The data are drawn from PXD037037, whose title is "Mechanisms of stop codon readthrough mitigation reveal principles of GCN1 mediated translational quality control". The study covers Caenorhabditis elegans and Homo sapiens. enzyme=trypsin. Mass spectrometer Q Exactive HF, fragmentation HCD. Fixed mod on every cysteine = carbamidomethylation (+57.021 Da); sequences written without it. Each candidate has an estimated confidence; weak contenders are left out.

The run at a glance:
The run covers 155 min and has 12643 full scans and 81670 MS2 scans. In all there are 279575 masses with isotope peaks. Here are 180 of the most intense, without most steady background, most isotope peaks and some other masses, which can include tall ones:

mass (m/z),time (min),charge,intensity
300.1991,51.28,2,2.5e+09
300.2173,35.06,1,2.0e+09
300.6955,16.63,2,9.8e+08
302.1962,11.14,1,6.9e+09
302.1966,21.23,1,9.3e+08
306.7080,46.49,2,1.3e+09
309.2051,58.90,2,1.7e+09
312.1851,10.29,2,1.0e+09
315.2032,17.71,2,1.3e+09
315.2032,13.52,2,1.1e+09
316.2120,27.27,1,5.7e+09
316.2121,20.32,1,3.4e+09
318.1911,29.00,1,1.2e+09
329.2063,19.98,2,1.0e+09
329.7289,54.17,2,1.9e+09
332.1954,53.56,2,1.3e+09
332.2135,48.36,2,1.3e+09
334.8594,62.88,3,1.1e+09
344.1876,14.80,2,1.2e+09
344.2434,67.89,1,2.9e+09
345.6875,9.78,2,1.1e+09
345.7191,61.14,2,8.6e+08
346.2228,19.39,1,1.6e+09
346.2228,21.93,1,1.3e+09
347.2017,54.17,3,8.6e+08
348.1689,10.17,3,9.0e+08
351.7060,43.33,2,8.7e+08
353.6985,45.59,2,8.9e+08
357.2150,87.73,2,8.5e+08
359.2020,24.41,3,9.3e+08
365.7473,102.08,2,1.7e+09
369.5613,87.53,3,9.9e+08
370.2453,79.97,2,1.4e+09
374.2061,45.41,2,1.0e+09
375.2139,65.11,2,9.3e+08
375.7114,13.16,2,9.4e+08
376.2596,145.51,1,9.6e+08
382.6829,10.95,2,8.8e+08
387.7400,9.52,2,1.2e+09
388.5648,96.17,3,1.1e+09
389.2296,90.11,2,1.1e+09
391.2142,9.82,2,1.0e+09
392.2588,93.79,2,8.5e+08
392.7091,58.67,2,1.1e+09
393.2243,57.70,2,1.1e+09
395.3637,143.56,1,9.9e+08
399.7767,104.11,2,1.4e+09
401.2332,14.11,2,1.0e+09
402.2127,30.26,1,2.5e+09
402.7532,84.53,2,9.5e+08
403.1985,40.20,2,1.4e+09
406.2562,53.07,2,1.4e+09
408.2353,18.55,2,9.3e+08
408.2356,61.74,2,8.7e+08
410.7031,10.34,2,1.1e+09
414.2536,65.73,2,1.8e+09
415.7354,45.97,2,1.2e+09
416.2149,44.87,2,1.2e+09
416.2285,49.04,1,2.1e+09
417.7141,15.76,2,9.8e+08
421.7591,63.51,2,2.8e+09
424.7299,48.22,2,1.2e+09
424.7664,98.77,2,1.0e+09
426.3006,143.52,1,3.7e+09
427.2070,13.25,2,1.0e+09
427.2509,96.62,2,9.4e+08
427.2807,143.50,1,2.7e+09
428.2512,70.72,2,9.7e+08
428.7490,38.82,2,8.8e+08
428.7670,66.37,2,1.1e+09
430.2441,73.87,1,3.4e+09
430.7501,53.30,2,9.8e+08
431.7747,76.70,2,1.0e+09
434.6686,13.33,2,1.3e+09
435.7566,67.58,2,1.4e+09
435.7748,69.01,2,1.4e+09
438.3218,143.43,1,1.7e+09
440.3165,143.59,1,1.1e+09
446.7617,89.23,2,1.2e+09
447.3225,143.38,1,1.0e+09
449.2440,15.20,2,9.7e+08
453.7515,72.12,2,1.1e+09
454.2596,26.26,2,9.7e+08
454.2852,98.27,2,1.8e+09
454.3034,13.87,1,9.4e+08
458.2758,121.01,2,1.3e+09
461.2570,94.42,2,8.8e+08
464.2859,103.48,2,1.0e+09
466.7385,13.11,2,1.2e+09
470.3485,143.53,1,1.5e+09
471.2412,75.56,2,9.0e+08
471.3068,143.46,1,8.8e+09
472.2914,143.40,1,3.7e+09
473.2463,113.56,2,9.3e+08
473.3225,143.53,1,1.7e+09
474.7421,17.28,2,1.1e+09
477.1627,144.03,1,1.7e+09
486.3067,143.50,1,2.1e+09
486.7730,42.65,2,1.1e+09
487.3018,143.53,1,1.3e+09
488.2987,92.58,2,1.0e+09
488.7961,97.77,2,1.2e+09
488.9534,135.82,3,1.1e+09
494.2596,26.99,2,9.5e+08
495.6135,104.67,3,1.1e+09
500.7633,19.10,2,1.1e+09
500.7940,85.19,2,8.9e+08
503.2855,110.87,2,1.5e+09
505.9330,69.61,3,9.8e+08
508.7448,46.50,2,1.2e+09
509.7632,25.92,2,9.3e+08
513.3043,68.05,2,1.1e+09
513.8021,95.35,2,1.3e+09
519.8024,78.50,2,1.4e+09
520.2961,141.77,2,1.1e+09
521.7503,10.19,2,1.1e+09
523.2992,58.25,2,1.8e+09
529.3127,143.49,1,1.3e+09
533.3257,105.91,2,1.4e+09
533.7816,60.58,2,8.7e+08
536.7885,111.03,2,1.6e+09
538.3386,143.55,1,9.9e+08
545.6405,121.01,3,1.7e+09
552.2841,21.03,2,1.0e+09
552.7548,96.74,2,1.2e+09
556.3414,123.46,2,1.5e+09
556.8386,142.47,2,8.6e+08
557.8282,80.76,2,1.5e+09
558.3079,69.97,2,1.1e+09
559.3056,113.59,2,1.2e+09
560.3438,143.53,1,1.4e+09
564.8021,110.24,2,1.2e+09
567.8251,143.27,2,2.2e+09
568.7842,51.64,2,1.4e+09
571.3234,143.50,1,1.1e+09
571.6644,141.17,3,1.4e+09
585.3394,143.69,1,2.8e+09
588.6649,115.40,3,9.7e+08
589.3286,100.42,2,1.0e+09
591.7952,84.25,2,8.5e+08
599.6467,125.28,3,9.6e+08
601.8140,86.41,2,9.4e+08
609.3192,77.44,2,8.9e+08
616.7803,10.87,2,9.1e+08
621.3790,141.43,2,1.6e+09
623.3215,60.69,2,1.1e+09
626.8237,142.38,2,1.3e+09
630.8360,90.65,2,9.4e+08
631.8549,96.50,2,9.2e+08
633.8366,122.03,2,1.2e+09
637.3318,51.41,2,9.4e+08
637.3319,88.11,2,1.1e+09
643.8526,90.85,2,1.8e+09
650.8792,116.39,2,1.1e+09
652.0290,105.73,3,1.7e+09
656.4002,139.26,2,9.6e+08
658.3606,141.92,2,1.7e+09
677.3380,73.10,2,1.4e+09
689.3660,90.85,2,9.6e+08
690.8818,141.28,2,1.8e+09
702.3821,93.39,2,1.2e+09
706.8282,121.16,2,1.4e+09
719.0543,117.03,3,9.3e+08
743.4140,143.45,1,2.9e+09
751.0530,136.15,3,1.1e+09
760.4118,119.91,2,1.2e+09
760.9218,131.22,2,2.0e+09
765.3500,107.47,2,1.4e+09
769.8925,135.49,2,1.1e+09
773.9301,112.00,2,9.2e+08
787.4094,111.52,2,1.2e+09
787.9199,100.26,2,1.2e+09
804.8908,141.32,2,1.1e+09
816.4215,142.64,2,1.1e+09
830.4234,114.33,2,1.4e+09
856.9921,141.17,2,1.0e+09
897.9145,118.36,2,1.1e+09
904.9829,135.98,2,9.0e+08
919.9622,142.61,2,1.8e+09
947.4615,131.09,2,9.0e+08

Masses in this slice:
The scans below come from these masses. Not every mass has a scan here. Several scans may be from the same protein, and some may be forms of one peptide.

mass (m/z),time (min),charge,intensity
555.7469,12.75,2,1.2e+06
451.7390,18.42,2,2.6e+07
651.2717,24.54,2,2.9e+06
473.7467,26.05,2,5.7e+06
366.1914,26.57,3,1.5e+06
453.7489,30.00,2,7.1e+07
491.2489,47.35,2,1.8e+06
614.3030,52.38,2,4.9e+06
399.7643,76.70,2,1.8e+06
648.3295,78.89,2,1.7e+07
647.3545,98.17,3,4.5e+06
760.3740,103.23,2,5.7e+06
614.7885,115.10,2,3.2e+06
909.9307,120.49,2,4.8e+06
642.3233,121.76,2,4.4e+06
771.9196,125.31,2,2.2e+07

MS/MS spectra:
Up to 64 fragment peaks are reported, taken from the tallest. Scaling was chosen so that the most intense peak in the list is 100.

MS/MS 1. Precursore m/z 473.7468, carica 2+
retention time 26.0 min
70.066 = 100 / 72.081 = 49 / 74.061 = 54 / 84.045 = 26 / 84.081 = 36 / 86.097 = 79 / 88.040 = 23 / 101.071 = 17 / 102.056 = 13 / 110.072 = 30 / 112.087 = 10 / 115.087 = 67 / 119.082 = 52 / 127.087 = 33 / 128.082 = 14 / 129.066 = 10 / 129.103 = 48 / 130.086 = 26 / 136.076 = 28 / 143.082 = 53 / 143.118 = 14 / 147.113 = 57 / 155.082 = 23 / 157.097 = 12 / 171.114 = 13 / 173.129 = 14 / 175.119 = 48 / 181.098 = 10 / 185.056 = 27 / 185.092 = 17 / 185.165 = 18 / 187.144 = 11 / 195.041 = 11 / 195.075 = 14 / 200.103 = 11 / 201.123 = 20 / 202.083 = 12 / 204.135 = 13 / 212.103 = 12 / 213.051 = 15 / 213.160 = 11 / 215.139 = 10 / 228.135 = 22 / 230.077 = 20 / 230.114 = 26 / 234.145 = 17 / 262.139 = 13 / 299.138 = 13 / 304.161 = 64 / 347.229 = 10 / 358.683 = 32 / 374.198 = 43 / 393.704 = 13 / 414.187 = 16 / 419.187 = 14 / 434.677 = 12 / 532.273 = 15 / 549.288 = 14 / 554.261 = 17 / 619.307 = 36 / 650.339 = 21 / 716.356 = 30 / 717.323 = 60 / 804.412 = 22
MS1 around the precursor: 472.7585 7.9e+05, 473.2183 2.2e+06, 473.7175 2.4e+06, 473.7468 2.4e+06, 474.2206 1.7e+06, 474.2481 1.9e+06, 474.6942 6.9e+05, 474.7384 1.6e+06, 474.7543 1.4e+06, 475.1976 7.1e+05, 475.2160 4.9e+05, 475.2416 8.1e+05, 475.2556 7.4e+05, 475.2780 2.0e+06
Peptide candidates:
- AAGPTSDLSK	99%
From: ANK_REP_REGION domain-containing protein (CELE_T07C4.3, A0A8S4SL88)
Ion assignments:
147.113 → y1
234.145 → y2
347.229 → y3
549.288 → y5
650.339 → y6
374.198 → y7(2+)
804.412 → y8
143.082 → b2
200.103 → b3
129.103 → y1-H2O
130.086 → y1-NH3
393.704 → y8-H2O(2+)
115.087 → a2
70.066 → imm. P
74.061 → imm. T
84.081 → imm. K-NH3
86.097 → imm. L/I
88.040 → imm. D

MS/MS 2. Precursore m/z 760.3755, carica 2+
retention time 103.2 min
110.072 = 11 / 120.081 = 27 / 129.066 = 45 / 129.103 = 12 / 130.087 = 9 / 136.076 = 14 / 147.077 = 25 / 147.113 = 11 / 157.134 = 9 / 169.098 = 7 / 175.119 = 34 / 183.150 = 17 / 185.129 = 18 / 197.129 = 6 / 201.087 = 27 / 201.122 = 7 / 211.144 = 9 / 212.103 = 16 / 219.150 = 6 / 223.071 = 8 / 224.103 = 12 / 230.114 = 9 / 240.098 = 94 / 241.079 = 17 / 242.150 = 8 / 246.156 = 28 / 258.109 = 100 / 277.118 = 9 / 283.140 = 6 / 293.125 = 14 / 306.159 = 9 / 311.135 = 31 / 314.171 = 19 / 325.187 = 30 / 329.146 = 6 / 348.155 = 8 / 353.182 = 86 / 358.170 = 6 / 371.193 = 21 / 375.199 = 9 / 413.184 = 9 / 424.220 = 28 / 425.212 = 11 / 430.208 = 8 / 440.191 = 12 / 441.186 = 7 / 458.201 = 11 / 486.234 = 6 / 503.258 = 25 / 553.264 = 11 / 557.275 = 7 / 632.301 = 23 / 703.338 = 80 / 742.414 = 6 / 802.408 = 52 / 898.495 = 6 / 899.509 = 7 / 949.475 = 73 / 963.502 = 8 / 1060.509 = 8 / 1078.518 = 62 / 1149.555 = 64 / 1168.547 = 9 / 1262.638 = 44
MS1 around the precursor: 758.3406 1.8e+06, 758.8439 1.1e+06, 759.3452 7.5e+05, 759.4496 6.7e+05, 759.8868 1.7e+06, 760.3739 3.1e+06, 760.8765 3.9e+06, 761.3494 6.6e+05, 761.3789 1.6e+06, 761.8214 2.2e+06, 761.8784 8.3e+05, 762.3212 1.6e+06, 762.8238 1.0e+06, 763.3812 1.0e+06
Peptide candidates:
- EQLAEFVAEQEAR	99%
From: ANK_REP_REGION domain-containing protein (CELE_T07C4.3, A0A8S4SL88)
Ion assignments:
175.119 → y1
246.156 → y2
375.199 → y3
503.258 → y4
632.301 → y5
703.338 → y6
802.408 → y7
949.475 → y8
1078.518 → y9
1149.555 → y10
1262.638 → y11
258.109 → b2
371.193 → b3
358.170 → y3-NH3
486.234 → y4-NH3
1060.509 → y9-H2O
240.098 → b2-H2O
241.079 → b2-NH3
353.182 → b3-H2O
424.220 → b4-H2O
553.264 → b5-H2O
230.114 → a2
157.134 → LA-CO internal
185.129 → LA internal
201.087 → AE internal
242.150 → QL internal
277.118 → EF internal
311.135 → AEQ-H2O internal
314.171 → LAE internal
329.146 → AEQ internal
348.155 → AEF internal
120.081 → imm. F

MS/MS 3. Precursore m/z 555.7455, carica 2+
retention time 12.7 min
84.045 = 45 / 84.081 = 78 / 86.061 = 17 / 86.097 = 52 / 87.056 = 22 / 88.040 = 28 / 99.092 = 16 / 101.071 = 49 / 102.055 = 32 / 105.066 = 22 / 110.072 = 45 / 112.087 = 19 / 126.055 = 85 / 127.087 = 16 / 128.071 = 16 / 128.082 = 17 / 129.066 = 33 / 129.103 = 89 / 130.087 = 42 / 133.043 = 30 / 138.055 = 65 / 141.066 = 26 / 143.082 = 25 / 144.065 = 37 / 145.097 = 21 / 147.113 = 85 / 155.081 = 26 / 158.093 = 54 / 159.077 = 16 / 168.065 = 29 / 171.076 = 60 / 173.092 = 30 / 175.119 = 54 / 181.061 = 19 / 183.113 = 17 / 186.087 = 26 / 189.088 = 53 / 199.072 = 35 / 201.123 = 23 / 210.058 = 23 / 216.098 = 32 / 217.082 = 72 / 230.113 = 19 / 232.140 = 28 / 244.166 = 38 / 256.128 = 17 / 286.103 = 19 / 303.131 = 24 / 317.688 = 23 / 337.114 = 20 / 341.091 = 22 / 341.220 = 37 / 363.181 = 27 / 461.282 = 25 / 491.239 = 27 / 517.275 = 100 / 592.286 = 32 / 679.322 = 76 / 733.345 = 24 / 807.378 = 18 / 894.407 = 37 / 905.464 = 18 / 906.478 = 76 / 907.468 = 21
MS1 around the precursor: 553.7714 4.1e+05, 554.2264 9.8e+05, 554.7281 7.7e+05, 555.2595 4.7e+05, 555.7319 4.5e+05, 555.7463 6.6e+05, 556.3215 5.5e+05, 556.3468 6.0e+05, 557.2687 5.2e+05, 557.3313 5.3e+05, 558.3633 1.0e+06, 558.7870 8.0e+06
Peptide candidates:
- TDSQSTQMGR	99%
From: ANK_REP_REGION domain-containing protein (CELE_T07C4.3, A0A8S4SL88)
Ion assignments:
175.119 → y1
232.140 → y2
363.181 → y3
491.239 → y4
592.286 → y5
679.322 → y6
807.378 → y7
894.407 → y8
217.082 → b2
158.093 → y1-NH3
199.072 → b2-H2O
286.103 → b3-H2O
189.088 → a2
303.131 → SQS internal
84.045 → imm. Q-NH3
88.040 → imm. D
101.071 → imm. Q
112.087 → imm. R-NH3

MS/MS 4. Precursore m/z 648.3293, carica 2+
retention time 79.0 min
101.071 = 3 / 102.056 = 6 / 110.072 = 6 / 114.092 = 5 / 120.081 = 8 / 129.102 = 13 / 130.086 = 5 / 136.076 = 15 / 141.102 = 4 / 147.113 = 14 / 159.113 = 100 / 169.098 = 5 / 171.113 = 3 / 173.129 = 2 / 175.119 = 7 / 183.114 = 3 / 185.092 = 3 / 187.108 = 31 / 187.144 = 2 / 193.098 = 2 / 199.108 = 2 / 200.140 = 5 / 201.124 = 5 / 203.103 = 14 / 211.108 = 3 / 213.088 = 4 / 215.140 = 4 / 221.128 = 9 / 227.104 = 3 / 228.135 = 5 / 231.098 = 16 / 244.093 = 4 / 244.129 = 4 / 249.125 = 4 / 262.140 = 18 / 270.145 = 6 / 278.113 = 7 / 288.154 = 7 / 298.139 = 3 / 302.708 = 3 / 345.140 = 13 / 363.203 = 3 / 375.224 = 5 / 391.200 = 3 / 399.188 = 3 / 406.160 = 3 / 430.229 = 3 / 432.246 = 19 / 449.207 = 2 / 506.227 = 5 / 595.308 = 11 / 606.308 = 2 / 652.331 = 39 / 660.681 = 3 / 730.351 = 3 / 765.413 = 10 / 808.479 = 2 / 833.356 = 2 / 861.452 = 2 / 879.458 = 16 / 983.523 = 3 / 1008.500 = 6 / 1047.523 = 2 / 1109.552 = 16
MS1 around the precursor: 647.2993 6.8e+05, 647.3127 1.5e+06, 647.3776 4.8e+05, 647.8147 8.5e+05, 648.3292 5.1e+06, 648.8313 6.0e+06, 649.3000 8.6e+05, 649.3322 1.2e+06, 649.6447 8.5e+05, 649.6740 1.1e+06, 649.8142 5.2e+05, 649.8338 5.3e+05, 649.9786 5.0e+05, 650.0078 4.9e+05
Peptide candidates:
- SVTENIGYGLDK	99%
From: ABC-type antigen peptide transporter (haf-9, O44897)
Ion assignments:
147.113 → y1
262.140 → y2
375.224 → y3
432.246 → y4
595.308 → y5
652.331 → y6
765.413 → y7
879.458 → y8
1008.500 → y9
1109.552 → y10
187.108 → b2
288.154 → b3
129.102 → y1-H2O
130.086 → y1-NH3
244.129 → y2-H2O
861.452 → y8-H2O
169.098 → b2-H2O
270.145 → b3-H2O
399.188 → b4-H2O
159.113 → a2
171.113 → IG internal
173.129 → VT-CO internal
183.114 → VT-H2O internal
200.140 → NI-CO internal
201.124 → VT internal
203.103 → TE-CO internal
213.088 → TE-H2O internal
228.135 → NI internal
231.098 → TE internal
244.093 → EN internal
278.113 → GYG internal
345.140 → TEN internal
391.200 → IGYG internal
449.207 → YGLD internal
102.056 → imm. E
136.076 → imm. Y

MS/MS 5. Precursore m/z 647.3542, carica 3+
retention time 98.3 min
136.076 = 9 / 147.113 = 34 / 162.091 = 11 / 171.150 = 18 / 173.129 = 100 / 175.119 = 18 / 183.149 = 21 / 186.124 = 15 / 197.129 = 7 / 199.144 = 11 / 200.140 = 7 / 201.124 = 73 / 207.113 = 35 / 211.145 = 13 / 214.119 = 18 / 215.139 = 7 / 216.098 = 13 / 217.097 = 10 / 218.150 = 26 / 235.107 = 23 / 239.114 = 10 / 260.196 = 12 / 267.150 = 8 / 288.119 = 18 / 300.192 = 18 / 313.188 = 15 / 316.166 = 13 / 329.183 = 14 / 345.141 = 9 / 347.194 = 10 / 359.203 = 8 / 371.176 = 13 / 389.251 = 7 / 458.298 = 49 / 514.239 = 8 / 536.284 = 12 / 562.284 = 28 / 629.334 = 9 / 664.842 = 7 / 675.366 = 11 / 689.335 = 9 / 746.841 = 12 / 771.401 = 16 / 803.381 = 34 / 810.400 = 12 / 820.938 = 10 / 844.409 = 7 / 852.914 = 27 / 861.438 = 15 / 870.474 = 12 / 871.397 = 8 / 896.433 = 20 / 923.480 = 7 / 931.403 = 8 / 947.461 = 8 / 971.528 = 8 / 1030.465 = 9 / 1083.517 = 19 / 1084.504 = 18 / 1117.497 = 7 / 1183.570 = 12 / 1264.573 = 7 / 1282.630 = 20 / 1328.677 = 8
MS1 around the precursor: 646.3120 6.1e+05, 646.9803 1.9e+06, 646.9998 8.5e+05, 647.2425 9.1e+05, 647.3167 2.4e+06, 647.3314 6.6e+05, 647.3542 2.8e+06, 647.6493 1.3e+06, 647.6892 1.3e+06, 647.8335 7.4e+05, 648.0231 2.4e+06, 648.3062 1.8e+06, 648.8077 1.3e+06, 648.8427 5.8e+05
Peptide candidates:
- TVVVNVELDGNRADPTIK	90%
From: ANK_REP_REGION domain-containing protein (CELE_T07C4.3, A0A8S4SL88)
Ion assignments:
147.113 → y1
260.196 → y2
458.298 → y4
971.528 → y9
1328.677 → y12
664.842 → y12(2+)
771.401 → y14(2+)
820.938 → y15(2+)
870.474 → y16(2+)
201.124 → b2
300.192 → b3
675.366 → b13-H2O(2+)
173.129 → a2
313.188 → VVN internal

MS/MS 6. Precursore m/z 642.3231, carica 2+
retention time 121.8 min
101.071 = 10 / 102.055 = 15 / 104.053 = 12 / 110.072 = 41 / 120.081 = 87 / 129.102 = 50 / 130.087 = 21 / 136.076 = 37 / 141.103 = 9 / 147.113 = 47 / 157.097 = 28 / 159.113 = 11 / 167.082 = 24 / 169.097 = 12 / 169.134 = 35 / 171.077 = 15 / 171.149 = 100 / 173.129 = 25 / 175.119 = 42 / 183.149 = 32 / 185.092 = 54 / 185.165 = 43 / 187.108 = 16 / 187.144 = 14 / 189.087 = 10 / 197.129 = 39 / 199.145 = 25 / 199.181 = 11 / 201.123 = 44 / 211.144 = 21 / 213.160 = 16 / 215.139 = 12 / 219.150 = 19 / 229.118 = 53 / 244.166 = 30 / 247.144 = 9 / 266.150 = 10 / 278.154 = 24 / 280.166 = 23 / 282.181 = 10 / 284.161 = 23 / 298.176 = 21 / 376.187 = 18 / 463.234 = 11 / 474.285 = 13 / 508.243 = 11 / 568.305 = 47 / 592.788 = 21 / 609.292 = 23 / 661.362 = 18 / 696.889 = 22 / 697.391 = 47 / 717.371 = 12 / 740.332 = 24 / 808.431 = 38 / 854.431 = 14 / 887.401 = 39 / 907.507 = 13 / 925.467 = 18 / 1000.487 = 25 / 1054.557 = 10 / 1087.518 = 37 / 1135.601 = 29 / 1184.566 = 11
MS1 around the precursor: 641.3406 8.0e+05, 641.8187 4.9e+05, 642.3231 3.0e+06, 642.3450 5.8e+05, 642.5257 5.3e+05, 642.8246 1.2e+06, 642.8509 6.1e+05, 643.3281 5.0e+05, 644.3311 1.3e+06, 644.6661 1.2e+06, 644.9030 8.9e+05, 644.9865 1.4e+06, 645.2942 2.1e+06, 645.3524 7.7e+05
Peptide candidates:
- VPSLFMTTEMK	99%
From: Piwi domain-containing protein (ppw-1, Q86NJ8)
Ion assignments:
147.113 → y1
278.154 → y2
508.243 → y4
609.292 → y5
740.332 → y6
887.401 → y7
1000.487 → y8
1087.518 → y9
1184.566 → y10
592.788 → y10(2+)
197.129 → b2
284.161 → b3
129.102 → y1-H2O
130.087 → y1-NH3
266.150 → b3-H2O
169.134 → a2
280.166 → PSL-H2O internal
298.176 → PSL internal
102.055 → imm. E
104.053 → imm. M
120.081 → imm. F

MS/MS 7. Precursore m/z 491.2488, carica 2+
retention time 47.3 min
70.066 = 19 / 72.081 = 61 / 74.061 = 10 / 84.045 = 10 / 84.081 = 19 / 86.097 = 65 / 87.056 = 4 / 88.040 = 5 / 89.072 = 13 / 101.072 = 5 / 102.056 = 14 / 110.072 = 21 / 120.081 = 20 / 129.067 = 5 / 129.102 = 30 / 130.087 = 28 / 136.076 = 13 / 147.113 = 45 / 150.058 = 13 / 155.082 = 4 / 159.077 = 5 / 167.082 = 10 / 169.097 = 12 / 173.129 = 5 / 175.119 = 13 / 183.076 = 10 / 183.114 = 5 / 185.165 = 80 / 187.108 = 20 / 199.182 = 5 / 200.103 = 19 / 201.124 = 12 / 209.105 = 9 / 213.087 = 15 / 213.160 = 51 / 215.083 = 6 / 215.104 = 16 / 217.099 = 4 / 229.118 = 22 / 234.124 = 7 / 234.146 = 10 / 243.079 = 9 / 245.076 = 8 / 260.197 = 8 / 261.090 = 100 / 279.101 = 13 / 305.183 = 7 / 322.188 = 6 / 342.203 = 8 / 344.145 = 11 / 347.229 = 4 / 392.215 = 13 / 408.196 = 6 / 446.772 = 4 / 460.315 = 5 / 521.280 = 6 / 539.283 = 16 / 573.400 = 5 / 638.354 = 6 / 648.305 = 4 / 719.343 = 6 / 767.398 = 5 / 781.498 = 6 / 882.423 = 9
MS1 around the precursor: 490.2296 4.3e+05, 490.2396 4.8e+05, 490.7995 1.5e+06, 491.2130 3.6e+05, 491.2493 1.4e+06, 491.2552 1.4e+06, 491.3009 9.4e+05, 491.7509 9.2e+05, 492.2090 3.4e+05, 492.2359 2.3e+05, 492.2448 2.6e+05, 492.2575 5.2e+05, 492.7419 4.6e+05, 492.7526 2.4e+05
Peptide candidates:
- VDEVFSASK	99%
From: ANK_REP_REGION domain-containing protein (CELE_T07C4.3, A0A8S4SL88)
Ion assignments:
147.113 → y1
234.146 → y2
305.183 → y3
392.215 → y4
539.283 → y5
638.354 → y6
767.398 → y7
882.423 → y8
215.104 → b2
344.145 → b3
129.102 → y1-H2O
130.087 → y1-NH3
521.280 → y5-H2O
187.108 → a2
72.081 → imm. V
84.045 → imm. E-H2O
84.081 → imm. K-NH3
88.040 → imm. D
102.056 → imm. E
120.081 → imm. F
Another precursor seems to contribute: AQAHILSIK/2 at m/z 490.80, with b2 200.103, y2 260.197, y3 347.229, y4 460.315, y5 573.400, y7 781.498

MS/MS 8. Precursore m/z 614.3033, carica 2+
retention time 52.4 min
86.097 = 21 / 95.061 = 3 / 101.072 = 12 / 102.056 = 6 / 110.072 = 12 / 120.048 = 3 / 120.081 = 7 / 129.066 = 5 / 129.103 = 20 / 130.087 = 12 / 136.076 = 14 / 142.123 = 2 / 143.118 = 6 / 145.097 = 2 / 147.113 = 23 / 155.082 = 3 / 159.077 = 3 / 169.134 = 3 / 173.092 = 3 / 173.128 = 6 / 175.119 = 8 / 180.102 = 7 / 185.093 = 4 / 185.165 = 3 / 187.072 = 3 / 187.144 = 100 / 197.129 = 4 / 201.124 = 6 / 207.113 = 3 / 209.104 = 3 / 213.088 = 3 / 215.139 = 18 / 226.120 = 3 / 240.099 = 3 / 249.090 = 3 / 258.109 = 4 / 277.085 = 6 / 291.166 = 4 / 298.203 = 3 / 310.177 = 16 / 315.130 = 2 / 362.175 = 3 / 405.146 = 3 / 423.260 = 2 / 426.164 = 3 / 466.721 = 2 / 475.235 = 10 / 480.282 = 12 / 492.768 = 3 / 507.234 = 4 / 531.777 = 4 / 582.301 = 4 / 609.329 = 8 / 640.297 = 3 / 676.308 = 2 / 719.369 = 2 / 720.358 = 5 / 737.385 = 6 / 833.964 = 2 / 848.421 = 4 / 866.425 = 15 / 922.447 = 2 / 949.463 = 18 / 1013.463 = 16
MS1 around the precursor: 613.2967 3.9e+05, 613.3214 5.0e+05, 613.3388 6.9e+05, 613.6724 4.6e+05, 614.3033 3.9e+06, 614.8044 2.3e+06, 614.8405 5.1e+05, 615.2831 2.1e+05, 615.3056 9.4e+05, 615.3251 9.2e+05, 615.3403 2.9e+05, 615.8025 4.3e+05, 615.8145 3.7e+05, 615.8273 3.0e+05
Peptide candidates:
- TLM[Oxidation]EQEGLYK	99%
From: ABC-type antigen peptide transporter (haf-9, O44897)
Ion assignments:
147.113 → y1
310.177 → y2
423.260 → y3
480.282 → y4
609.329 → y5
737.385 → y6
866.425 → y7
1013.463 → y8
507.234 → y8(2+)
215.139 → b2
362.175 → b3
129.103 → y1-H2O
130.087 → y1-NH3
719.369 → y6-H2O
720.358 → y6-NH3
848.421 → y7-H2O
949.463 → y8-CH4SO
475.235 → y8-CH4SO(2+)
197.129 → b2-H2O
187.144 → a2
582.301 → prec-CH4SO(2+)
159.077 → EG-CO internal
187.072 → EG internal
240.099 → EQ-H2O internal
249.090 → M[Oxidation]E-CO internal
258.109 → EQ internal
277.085 → M[Oxidation]E internal
315.130 → QEG internal
405.146 → M[Oxidation]EQ internal
86.097 → imm. L/I
101.072 → imm. Q
102.056 → imm. E
136.076 → imm. Y

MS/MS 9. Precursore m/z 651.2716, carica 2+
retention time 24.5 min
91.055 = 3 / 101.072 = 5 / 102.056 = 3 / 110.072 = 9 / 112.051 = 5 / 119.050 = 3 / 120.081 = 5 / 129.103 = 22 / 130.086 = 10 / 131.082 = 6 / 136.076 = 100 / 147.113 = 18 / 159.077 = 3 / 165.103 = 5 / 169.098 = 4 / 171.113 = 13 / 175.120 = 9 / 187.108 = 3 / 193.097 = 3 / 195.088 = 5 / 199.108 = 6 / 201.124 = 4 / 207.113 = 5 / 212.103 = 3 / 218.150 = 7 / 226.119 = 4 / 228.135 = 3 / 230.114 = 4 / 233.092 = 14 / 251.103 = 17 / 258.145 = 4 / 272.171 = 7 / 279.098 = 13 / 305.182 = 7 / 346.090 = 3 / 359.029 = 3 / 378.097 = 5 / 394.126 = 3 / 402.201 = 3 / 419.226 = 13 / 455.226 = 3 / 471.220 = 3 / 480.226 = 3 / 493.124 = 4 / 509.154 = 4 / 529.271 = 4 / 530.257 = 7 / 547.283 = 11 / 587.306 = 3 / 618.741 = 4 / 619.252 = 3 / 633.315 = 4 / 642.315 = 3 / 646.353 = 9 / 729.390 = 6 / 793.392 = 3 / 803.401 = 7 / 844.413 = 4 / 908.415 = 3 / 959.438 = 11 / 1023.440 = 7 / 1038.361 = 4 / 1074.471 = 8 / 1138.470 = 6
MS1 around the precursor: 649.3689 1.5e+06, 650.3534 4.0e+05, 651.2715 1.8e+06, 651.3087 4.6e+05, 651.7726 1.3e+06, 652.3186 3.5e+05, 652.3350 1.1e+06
Peptide candidates:
- YDDDM[Oxidation]VQNSAK	99%
From: ABC-type antigen peptide transporter (haf-9, O44897)
Ion assignments:
147.113 → y1
218.150 → y2
305.182 → y3
419.226 → y4
547.283 → y5
646.353 → y6
793.392 → y7
908.415 → y8
1023.440 → y9
1138.470 → y10
279.098 → b2
394.126 → b3
509.154 → b4
129.103 → y1-H2O
130.086 → y1-NH3
201.124 → y2-NH3
402.201 → y4-NH3
529.271 → y5-H2O
530.257 → y5-NH3
729.390 → y7-CH4SO
844.413 → y8-CH4SO
959.438 → y9-CH4SO
1074.471 → y10-CH4SO
251.103 → a2
131.082 → SA-CO internal
159.077 → SA internal
228.135 → VQ internal
346.090 → DDD internal
378.097 → DDM[Oxidation] internal
493.124 → DDDM[Oxidation] internal
101.072 → imm. Q
136.076 → imm. Y

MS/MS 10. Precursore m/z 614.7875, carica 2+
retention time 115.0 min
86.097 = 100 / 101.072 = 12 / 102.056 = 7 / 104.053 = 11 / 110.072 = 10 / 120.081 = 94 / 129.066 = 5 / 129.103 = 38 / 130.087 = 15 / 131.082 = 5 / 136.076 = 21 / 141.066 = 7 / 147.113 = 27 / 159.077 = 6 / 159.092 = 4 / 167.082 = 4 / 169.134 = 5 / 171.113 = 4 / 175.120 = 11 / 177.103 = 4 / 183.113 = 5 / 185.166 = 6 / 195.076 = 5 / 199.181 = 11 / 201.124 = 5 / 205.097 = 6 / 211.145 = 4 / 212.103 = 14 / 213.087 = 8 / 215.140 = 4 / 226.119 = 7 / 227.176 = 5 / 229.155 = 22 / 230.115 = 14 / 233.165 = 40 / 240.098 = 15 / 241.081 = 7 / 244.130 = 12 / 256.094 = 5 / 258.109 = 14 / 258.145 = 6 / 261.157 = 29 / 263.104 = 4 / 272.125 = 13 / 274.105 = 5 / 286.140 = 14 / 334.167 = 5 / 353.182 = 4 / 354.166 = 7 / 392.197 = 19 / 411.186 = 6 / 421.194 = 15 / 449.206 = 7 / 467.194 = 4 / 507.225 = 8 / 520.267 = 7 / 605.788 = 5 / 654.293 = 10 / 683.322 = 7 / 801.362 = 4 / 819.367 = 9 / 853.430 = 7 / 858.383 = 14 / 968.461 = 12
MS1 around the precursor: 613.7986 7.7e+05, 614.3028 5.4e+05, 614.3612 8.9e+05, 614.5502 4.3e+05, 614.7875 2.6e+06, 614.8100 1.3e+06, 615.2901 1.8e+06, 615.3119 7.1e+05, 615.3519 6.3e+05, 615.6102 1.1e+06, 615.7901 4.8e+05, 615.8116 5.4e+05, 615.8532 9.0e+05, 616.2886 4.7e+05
Peptide candidates:
- QEIGFFDMNK	99%
From: ABC-type antigen peptide transporter (haf-9, O44897)
Ion assignments:
147.113 → y1
261.157 → y2
392.197 → y3
507.225 → y4
654.293 → y5
801.362 → y6
858.383 → y7
258.109 → b2
129.103 → y1-H2O
130.087 → y1-NH3
244.130 → y2-NH3
240.098 → b2-H2O
241.081 → b2-NH3
353.182 → b3-H2O
354.166 → b3-NH3
411.186 → b4-NH3
819.367 → b7-H2O
101.072 → a1
230.115 → a2
605.788 → prec-H2O(2+)
171.113 → IG internal
177.103 → GF-CO internal
205.097 → GF internal
263.104 → FD internal
467.194 → GFFD internal
86.097 → imm. L/I
102.056 → imm. E
104.053 → imm. M
120.081 → imm. F

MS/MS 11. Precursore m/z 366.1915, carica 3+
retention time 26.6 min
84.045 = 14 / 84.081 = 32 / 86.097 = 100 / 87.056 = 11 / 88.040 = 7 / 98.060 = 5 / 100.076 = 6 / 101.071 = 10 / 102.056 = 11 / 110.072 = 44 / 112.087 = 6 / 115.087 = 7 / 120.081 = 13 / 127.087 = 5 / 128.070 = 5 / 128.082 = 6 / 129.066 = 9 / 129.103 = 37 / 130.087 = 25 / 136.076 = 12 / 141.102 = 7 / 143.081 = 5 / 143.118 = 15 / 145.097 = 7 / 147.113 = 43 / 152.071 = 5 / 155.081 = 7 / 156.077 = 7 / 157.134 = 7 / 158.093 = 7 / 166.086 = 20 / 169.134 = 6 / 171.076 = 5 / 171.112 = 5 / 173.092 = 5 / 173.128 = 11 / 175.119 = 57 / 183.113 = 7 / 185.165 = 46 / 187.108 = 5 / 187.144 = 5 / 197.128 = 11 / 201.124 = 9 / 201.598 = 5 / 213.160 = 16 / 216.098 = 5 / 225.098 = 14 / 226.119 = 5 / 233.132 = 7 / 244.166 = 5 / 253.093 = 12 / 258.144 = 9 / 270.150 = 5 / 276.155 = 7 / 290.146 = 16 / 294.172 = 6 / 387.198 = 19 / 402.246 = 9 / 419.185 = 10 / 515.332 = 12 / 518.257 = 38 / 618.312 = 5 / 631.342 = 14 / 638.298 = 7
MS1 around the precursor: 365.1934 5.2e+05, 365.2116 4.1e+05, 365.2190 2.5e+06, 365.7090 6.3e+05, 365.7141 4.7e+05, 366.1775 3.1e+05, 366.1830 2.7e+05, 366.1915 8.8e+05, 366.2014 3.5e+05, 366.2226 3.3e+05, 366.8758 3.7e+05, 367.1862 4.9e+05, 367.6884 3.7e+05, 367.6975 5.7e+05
Peptide candidates:
- VM[Oxidation]IVNHPDR	95%
From: Mitochondrial import inner membrane translocase subunit TIM14 (dnj-21, P91454)
Ion assignments:
175.119 → y1
290.146 → y2
387.198 → y3
638.298 → y5
158.093 → y1-NH3
183.113 → b2-CH4SO
86.097 → imm. L/I
87.056 → imm. N
88.040 → imm. D
110.072 → imm. H
112.087 → imm. R-NH3

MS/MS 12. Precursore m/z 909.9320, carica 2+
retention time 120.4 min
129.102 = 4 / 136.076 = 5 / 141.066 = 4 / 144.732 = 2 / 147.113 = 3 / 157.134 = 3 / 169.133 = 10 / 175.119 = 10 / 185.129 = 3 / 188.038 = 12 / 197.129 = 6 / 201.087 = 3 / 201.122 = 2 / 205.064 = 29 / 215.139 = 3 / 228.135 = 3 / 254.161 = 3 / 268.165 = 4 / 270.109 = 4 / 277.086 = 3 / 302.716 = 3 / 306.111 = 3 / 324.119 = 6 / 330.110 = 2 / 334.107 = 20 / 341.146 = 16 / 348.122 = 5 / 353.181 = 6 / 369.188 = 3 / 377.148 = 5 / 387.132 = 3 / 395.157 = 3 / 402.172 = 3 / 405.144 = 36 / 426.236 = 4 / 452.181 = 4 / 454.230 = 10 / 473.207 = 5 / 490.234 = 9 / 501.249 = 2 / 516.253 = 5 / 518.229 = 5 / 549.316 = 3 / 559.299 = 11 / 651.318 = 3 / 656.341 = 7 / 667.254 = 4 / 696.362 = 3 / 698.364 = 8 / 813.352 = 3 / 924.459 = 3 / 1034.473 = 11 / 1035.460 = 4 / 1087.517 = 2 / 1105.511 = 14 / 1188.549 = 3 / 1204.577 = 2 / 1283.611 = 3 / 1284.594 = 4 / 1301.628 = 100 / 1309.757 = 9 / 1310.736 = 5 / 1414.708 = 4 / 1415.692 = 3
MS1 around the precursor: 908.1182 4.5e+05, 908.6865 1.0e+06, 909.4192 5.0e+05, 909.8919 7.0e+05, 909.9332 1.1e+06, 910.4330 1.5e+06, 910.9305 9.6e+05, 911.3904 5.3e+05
Peptide candidates:
- GM[Oxidation]EAIPVAGGAFSNYYR	99%
From: Mitochondrial import inner membrane translocase subunit TIM14 (dnj-21, P91454)
Ion assignments:
175.119 → y1
501.249 → y3
1034.473 → y9
1105.511 → y10
1301.628 → y12
651.318 → y12(2+)
1414.708 → y13
205.064 → b2
334.107 → b3
405.144 → b4
518.229 → b5
1204.577 → b13
1283.611 → y12-H2O
1284.594 → y12-NH3
141.066 → b2-CH4SO
270.109 → b3-CH4SO
341.146 → b4-CH4SO
387.132 → b4-H2O
454.230 → b5-CH4SO
306.111 → a3
377.148 → a4
490.234 → a5
157.134 → AI-CO internal
169.133 → PV-CO internal
185.129 → AI internal
197.129 → PV internal
201.087 → EA internal
228.135 → VAG internal
268.165 → PVA internal
277.086 → M[Oxidation]E internal
330.110 → M[Oxidation]EA-H2O internal
348.122 → M[Oxidation]EA internal
136.076 → imm. Y

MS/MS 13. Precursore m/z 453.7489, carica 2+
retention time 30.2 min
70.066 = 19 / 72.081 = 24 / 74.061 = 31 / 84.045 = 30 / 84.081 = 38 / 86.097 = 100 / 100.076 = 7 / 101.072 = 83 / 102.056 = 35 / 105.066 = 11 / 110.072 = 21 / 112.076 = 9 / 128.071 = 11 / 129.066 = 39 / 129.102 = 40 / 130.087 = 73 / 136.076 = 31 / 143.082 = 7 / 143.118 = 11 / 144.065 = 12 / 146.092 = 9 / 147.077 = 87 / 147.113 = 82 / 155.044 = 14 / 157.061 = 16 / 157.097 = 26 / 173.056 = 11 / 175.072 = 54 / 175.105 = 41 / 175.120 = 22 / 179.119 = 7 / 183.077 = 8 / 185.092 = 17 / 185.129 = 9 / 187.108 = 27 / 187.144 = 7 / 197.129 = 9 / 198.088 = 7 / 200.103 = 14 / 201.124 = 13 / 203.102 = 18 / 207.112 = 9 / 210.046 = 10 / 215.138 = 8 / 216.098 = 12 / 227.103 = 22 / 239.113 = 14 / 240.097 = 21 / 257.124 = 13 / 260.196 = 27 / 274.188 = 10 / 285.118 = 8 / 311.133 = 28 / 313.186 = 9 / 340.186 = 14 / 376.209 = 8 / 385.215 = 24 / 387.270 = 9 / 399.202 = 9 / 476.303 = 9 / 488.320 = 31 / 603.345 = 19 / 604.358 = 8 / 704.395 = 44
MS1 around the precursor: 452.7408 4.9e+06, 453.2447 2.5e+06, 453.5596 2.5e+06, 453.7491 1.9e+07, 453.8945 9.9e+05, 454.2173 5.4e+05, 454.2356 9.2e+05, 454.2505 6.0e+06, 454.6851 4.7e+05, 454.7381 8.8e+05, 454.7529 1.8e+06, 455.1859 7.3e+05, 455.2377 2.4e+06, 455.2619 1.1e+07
Peptide candidates:
- TTTDTIVR	99%
From: Piwi domain-containing protein (ppw-1, Q86NJ8)
Ion assignments:
175.120 → y1
274.188 → y2
387.270 → y3
488.320 → y4
603.345 → y5
704.395 → y6
203.102 → b2
185.092 → b2-H2O
74.061 → a1
175.105 → a2
72.081 → imm. V
86.097 → imm. L/I

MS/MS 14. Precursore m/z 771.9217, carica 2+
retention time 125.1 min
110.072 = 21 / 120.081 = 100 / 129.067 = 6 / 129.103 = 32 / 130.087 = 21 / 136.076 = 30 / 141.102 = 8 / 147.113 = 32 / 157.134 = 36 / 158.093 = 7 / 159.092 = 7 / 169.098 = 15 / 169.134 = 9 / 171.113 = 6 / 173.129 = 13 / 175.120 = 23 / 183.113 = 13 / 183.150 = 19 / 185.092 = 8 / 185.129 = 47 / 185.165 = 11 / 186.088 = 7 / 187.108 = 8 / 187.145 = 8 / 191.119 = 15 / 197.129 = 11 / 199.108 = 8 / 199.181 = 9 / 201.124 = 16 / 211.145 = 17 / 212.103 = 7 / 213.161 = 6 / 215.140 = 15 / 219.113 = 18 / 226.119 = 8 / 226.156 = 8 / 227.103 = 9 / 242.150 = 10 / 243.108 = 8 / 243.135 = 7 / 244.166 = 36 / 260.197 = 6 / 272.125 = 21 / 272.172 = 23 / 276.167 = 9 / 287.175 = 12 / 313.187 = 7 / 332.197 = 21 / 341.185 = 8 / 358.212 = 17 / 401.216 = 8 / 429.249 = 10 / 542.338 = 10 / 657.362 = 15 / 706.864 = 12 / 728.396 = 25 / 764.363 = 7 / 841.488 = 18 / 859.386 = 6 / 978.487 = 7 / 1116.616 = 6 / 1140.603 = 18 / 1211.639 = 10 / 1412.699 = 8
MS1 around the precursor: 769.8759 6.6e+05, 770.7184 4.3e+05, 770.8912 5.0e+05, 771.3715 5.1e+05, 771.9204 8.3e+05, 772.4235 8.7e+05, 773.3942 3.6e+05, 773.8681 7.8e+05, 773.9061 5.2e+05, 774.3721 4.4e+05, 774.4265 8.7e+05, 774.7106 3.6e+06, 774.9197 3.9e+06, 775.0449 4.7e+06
Peptide candidates:
- IAFAGNQLADLANPK	99%
From: Piwi domain-containing protein (ppw-1, Q86NJ8)
Ion assignments:
147.113 → y1
244.166 → y2
358.212 → y3
429.249 → y4
542.338 → y5
657.362 → y6
728.396 → y7
841.488 → y8
1140.603 → y11
1211.639 → y12
185.129 → b2
332.197 → b3
129.103 → y1-H2O
130.087 → y1-NH3
226.156 → y2-H2O
341.185 → y3-NH3
1412.699 → y14-NH3
706.864 → y14-NH3(2+)
157.134 → a2
129.067 → AG internal
158.093 → AN-CO internal
186.088 → AN internal
191.119 → AF-CO internal
212.103 → NP internal
219.113 → AF internal
242.150 → QL internal
243.108 → NQ internal
313.187 → QLA internal
120.081 → imm. F

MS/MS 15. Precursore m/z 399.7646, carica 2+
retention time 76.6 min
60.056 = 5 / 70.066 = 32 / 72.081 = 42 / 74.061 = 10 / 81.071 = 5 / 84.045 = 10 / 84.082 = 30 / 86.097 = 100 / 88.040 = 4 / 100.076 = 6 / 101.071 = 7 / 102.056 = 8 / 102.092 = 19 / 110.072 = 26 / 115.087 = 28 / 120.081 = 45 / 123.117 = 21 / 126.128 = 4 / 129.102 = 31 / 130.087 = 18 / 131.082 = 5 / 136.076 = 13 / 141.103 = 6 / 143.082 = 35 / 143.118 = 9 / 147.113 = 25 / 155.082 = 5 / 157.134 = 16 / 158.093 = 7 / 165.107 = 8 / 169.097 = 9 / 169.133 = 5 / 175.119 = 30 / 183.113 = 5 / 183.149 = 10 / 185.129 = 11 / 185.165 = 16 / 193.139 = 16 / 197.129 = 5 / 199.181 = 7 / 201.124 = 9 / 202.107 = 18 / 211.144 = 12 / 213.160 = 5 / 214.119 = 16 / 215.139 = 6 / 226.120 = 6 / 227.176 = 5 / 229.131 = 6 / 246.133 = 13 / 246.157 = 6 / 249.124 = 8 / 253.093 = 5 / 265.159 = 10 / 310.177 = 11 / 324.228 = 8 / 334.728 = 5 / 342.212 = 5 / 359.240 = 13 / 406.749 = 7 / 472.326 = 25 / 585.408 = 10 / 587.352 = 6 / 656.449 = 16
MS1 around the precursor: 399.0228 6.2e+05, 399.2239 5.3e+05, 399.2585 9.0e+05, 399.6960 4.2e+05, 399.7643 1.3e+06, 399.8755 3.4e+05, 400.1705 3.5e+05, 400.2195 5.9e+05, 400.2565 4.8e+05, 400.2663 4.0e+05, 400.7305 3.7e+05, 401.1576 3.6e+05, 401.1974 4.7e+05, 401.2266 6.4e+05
Peptide candidates:
- AAALLLAR	98%
From: DeHydrogenases, Short chain (CELE_Y47G6A.22, Q8MXS8) (or a close relative)
Ion assignments:
175.119 → y1
246.157 → y2
359.240 → y3
472.326 → y4
585.408 → y5
656.449 → y6
143.082 → b2
214.119 → b3
158.093 → y1-NH3
229.131 → y2-NH3
342.212 → y3-NH3
115.087 → a2
86.097 → imm. L/I

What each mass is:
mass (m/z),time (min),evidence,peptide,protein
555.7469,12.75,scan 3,TDSQSTQMGR,ANK_REP_REGION domain-containing protein (A0A8S4SL88)
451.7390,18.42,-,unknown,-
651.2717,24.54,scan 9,YDDDM[Oxidation]VQNSAK,haf-9
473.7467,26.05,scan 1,AAGPTSDLSK,ANK_REP_REGION domain-containing protein (A0A8S4SL88)
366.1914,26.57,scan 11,VM[Oxidation]IVNHPDR,dnj-21
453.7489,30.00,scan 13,TTTDTIVR,ppw-1
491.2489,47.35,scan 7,VDEVFSASK,ANK_REP_REGION domain-containing protein (A0A8S4SL88)
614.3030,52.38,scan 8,TLM[Oxidation]EQEGLYK,haf-9
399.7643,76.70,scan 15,AAALLLAR,"DeHydrogenases, Short chain (Q8MXS8) (or a close relative)"
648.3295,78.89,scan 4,SVTENIGYGLDK,haf-9
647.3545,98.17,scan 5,TVVVNVELDGNRADPTIK,ANK_REP_REGION domain-containing protein (A0A8S4SL88)
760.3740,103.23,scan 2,EQLAEFVAEQEAR,ANK_REP_REGION domain-containing protein (A0A8S4SL88)
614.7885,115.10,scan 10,QEIGFFDMNK,haf-9
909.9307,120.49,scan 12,GM[Oxidation]EAIPVAGGAFSNYYR,dnj-21
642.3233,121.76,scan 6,VPSLFMTTEMK,ppw-1
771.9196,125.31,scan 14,IAFAGNQLADLANPK,ppw-1

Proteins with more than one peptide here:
- Scans 1, 2, 3, 5 and 7: 5 peptides of ANK_REP_REGION domain-containing protein (CELE_T07C4.3, A0A8S4SL88). These scans cover residues 2-11, 177-186, 378-386, 415-427 and 566-583 of its 651 residues.
- Scans 4, 8, 9 and 10: 4 peptides of ABC-type antigen peptide transporter (haf-9, O44897). These scans cover residues 290-299, 613-635 and 745-754 of its 815 residues.
- Scans 6, 13 and 14: 3 peptides of Piwi domain-containing protein (ppw-1, Q86NJ8). These scans cover residues 253-263, 420-427 and 458-472 of its 887 residues.
- Scans 11 and 12: 2 peptides of Mitochondrial import inner membrane translocase subunit TIM14 (dnj-21, P91454). These scans cover residues 32-48 and 82-90 of its 112 residues.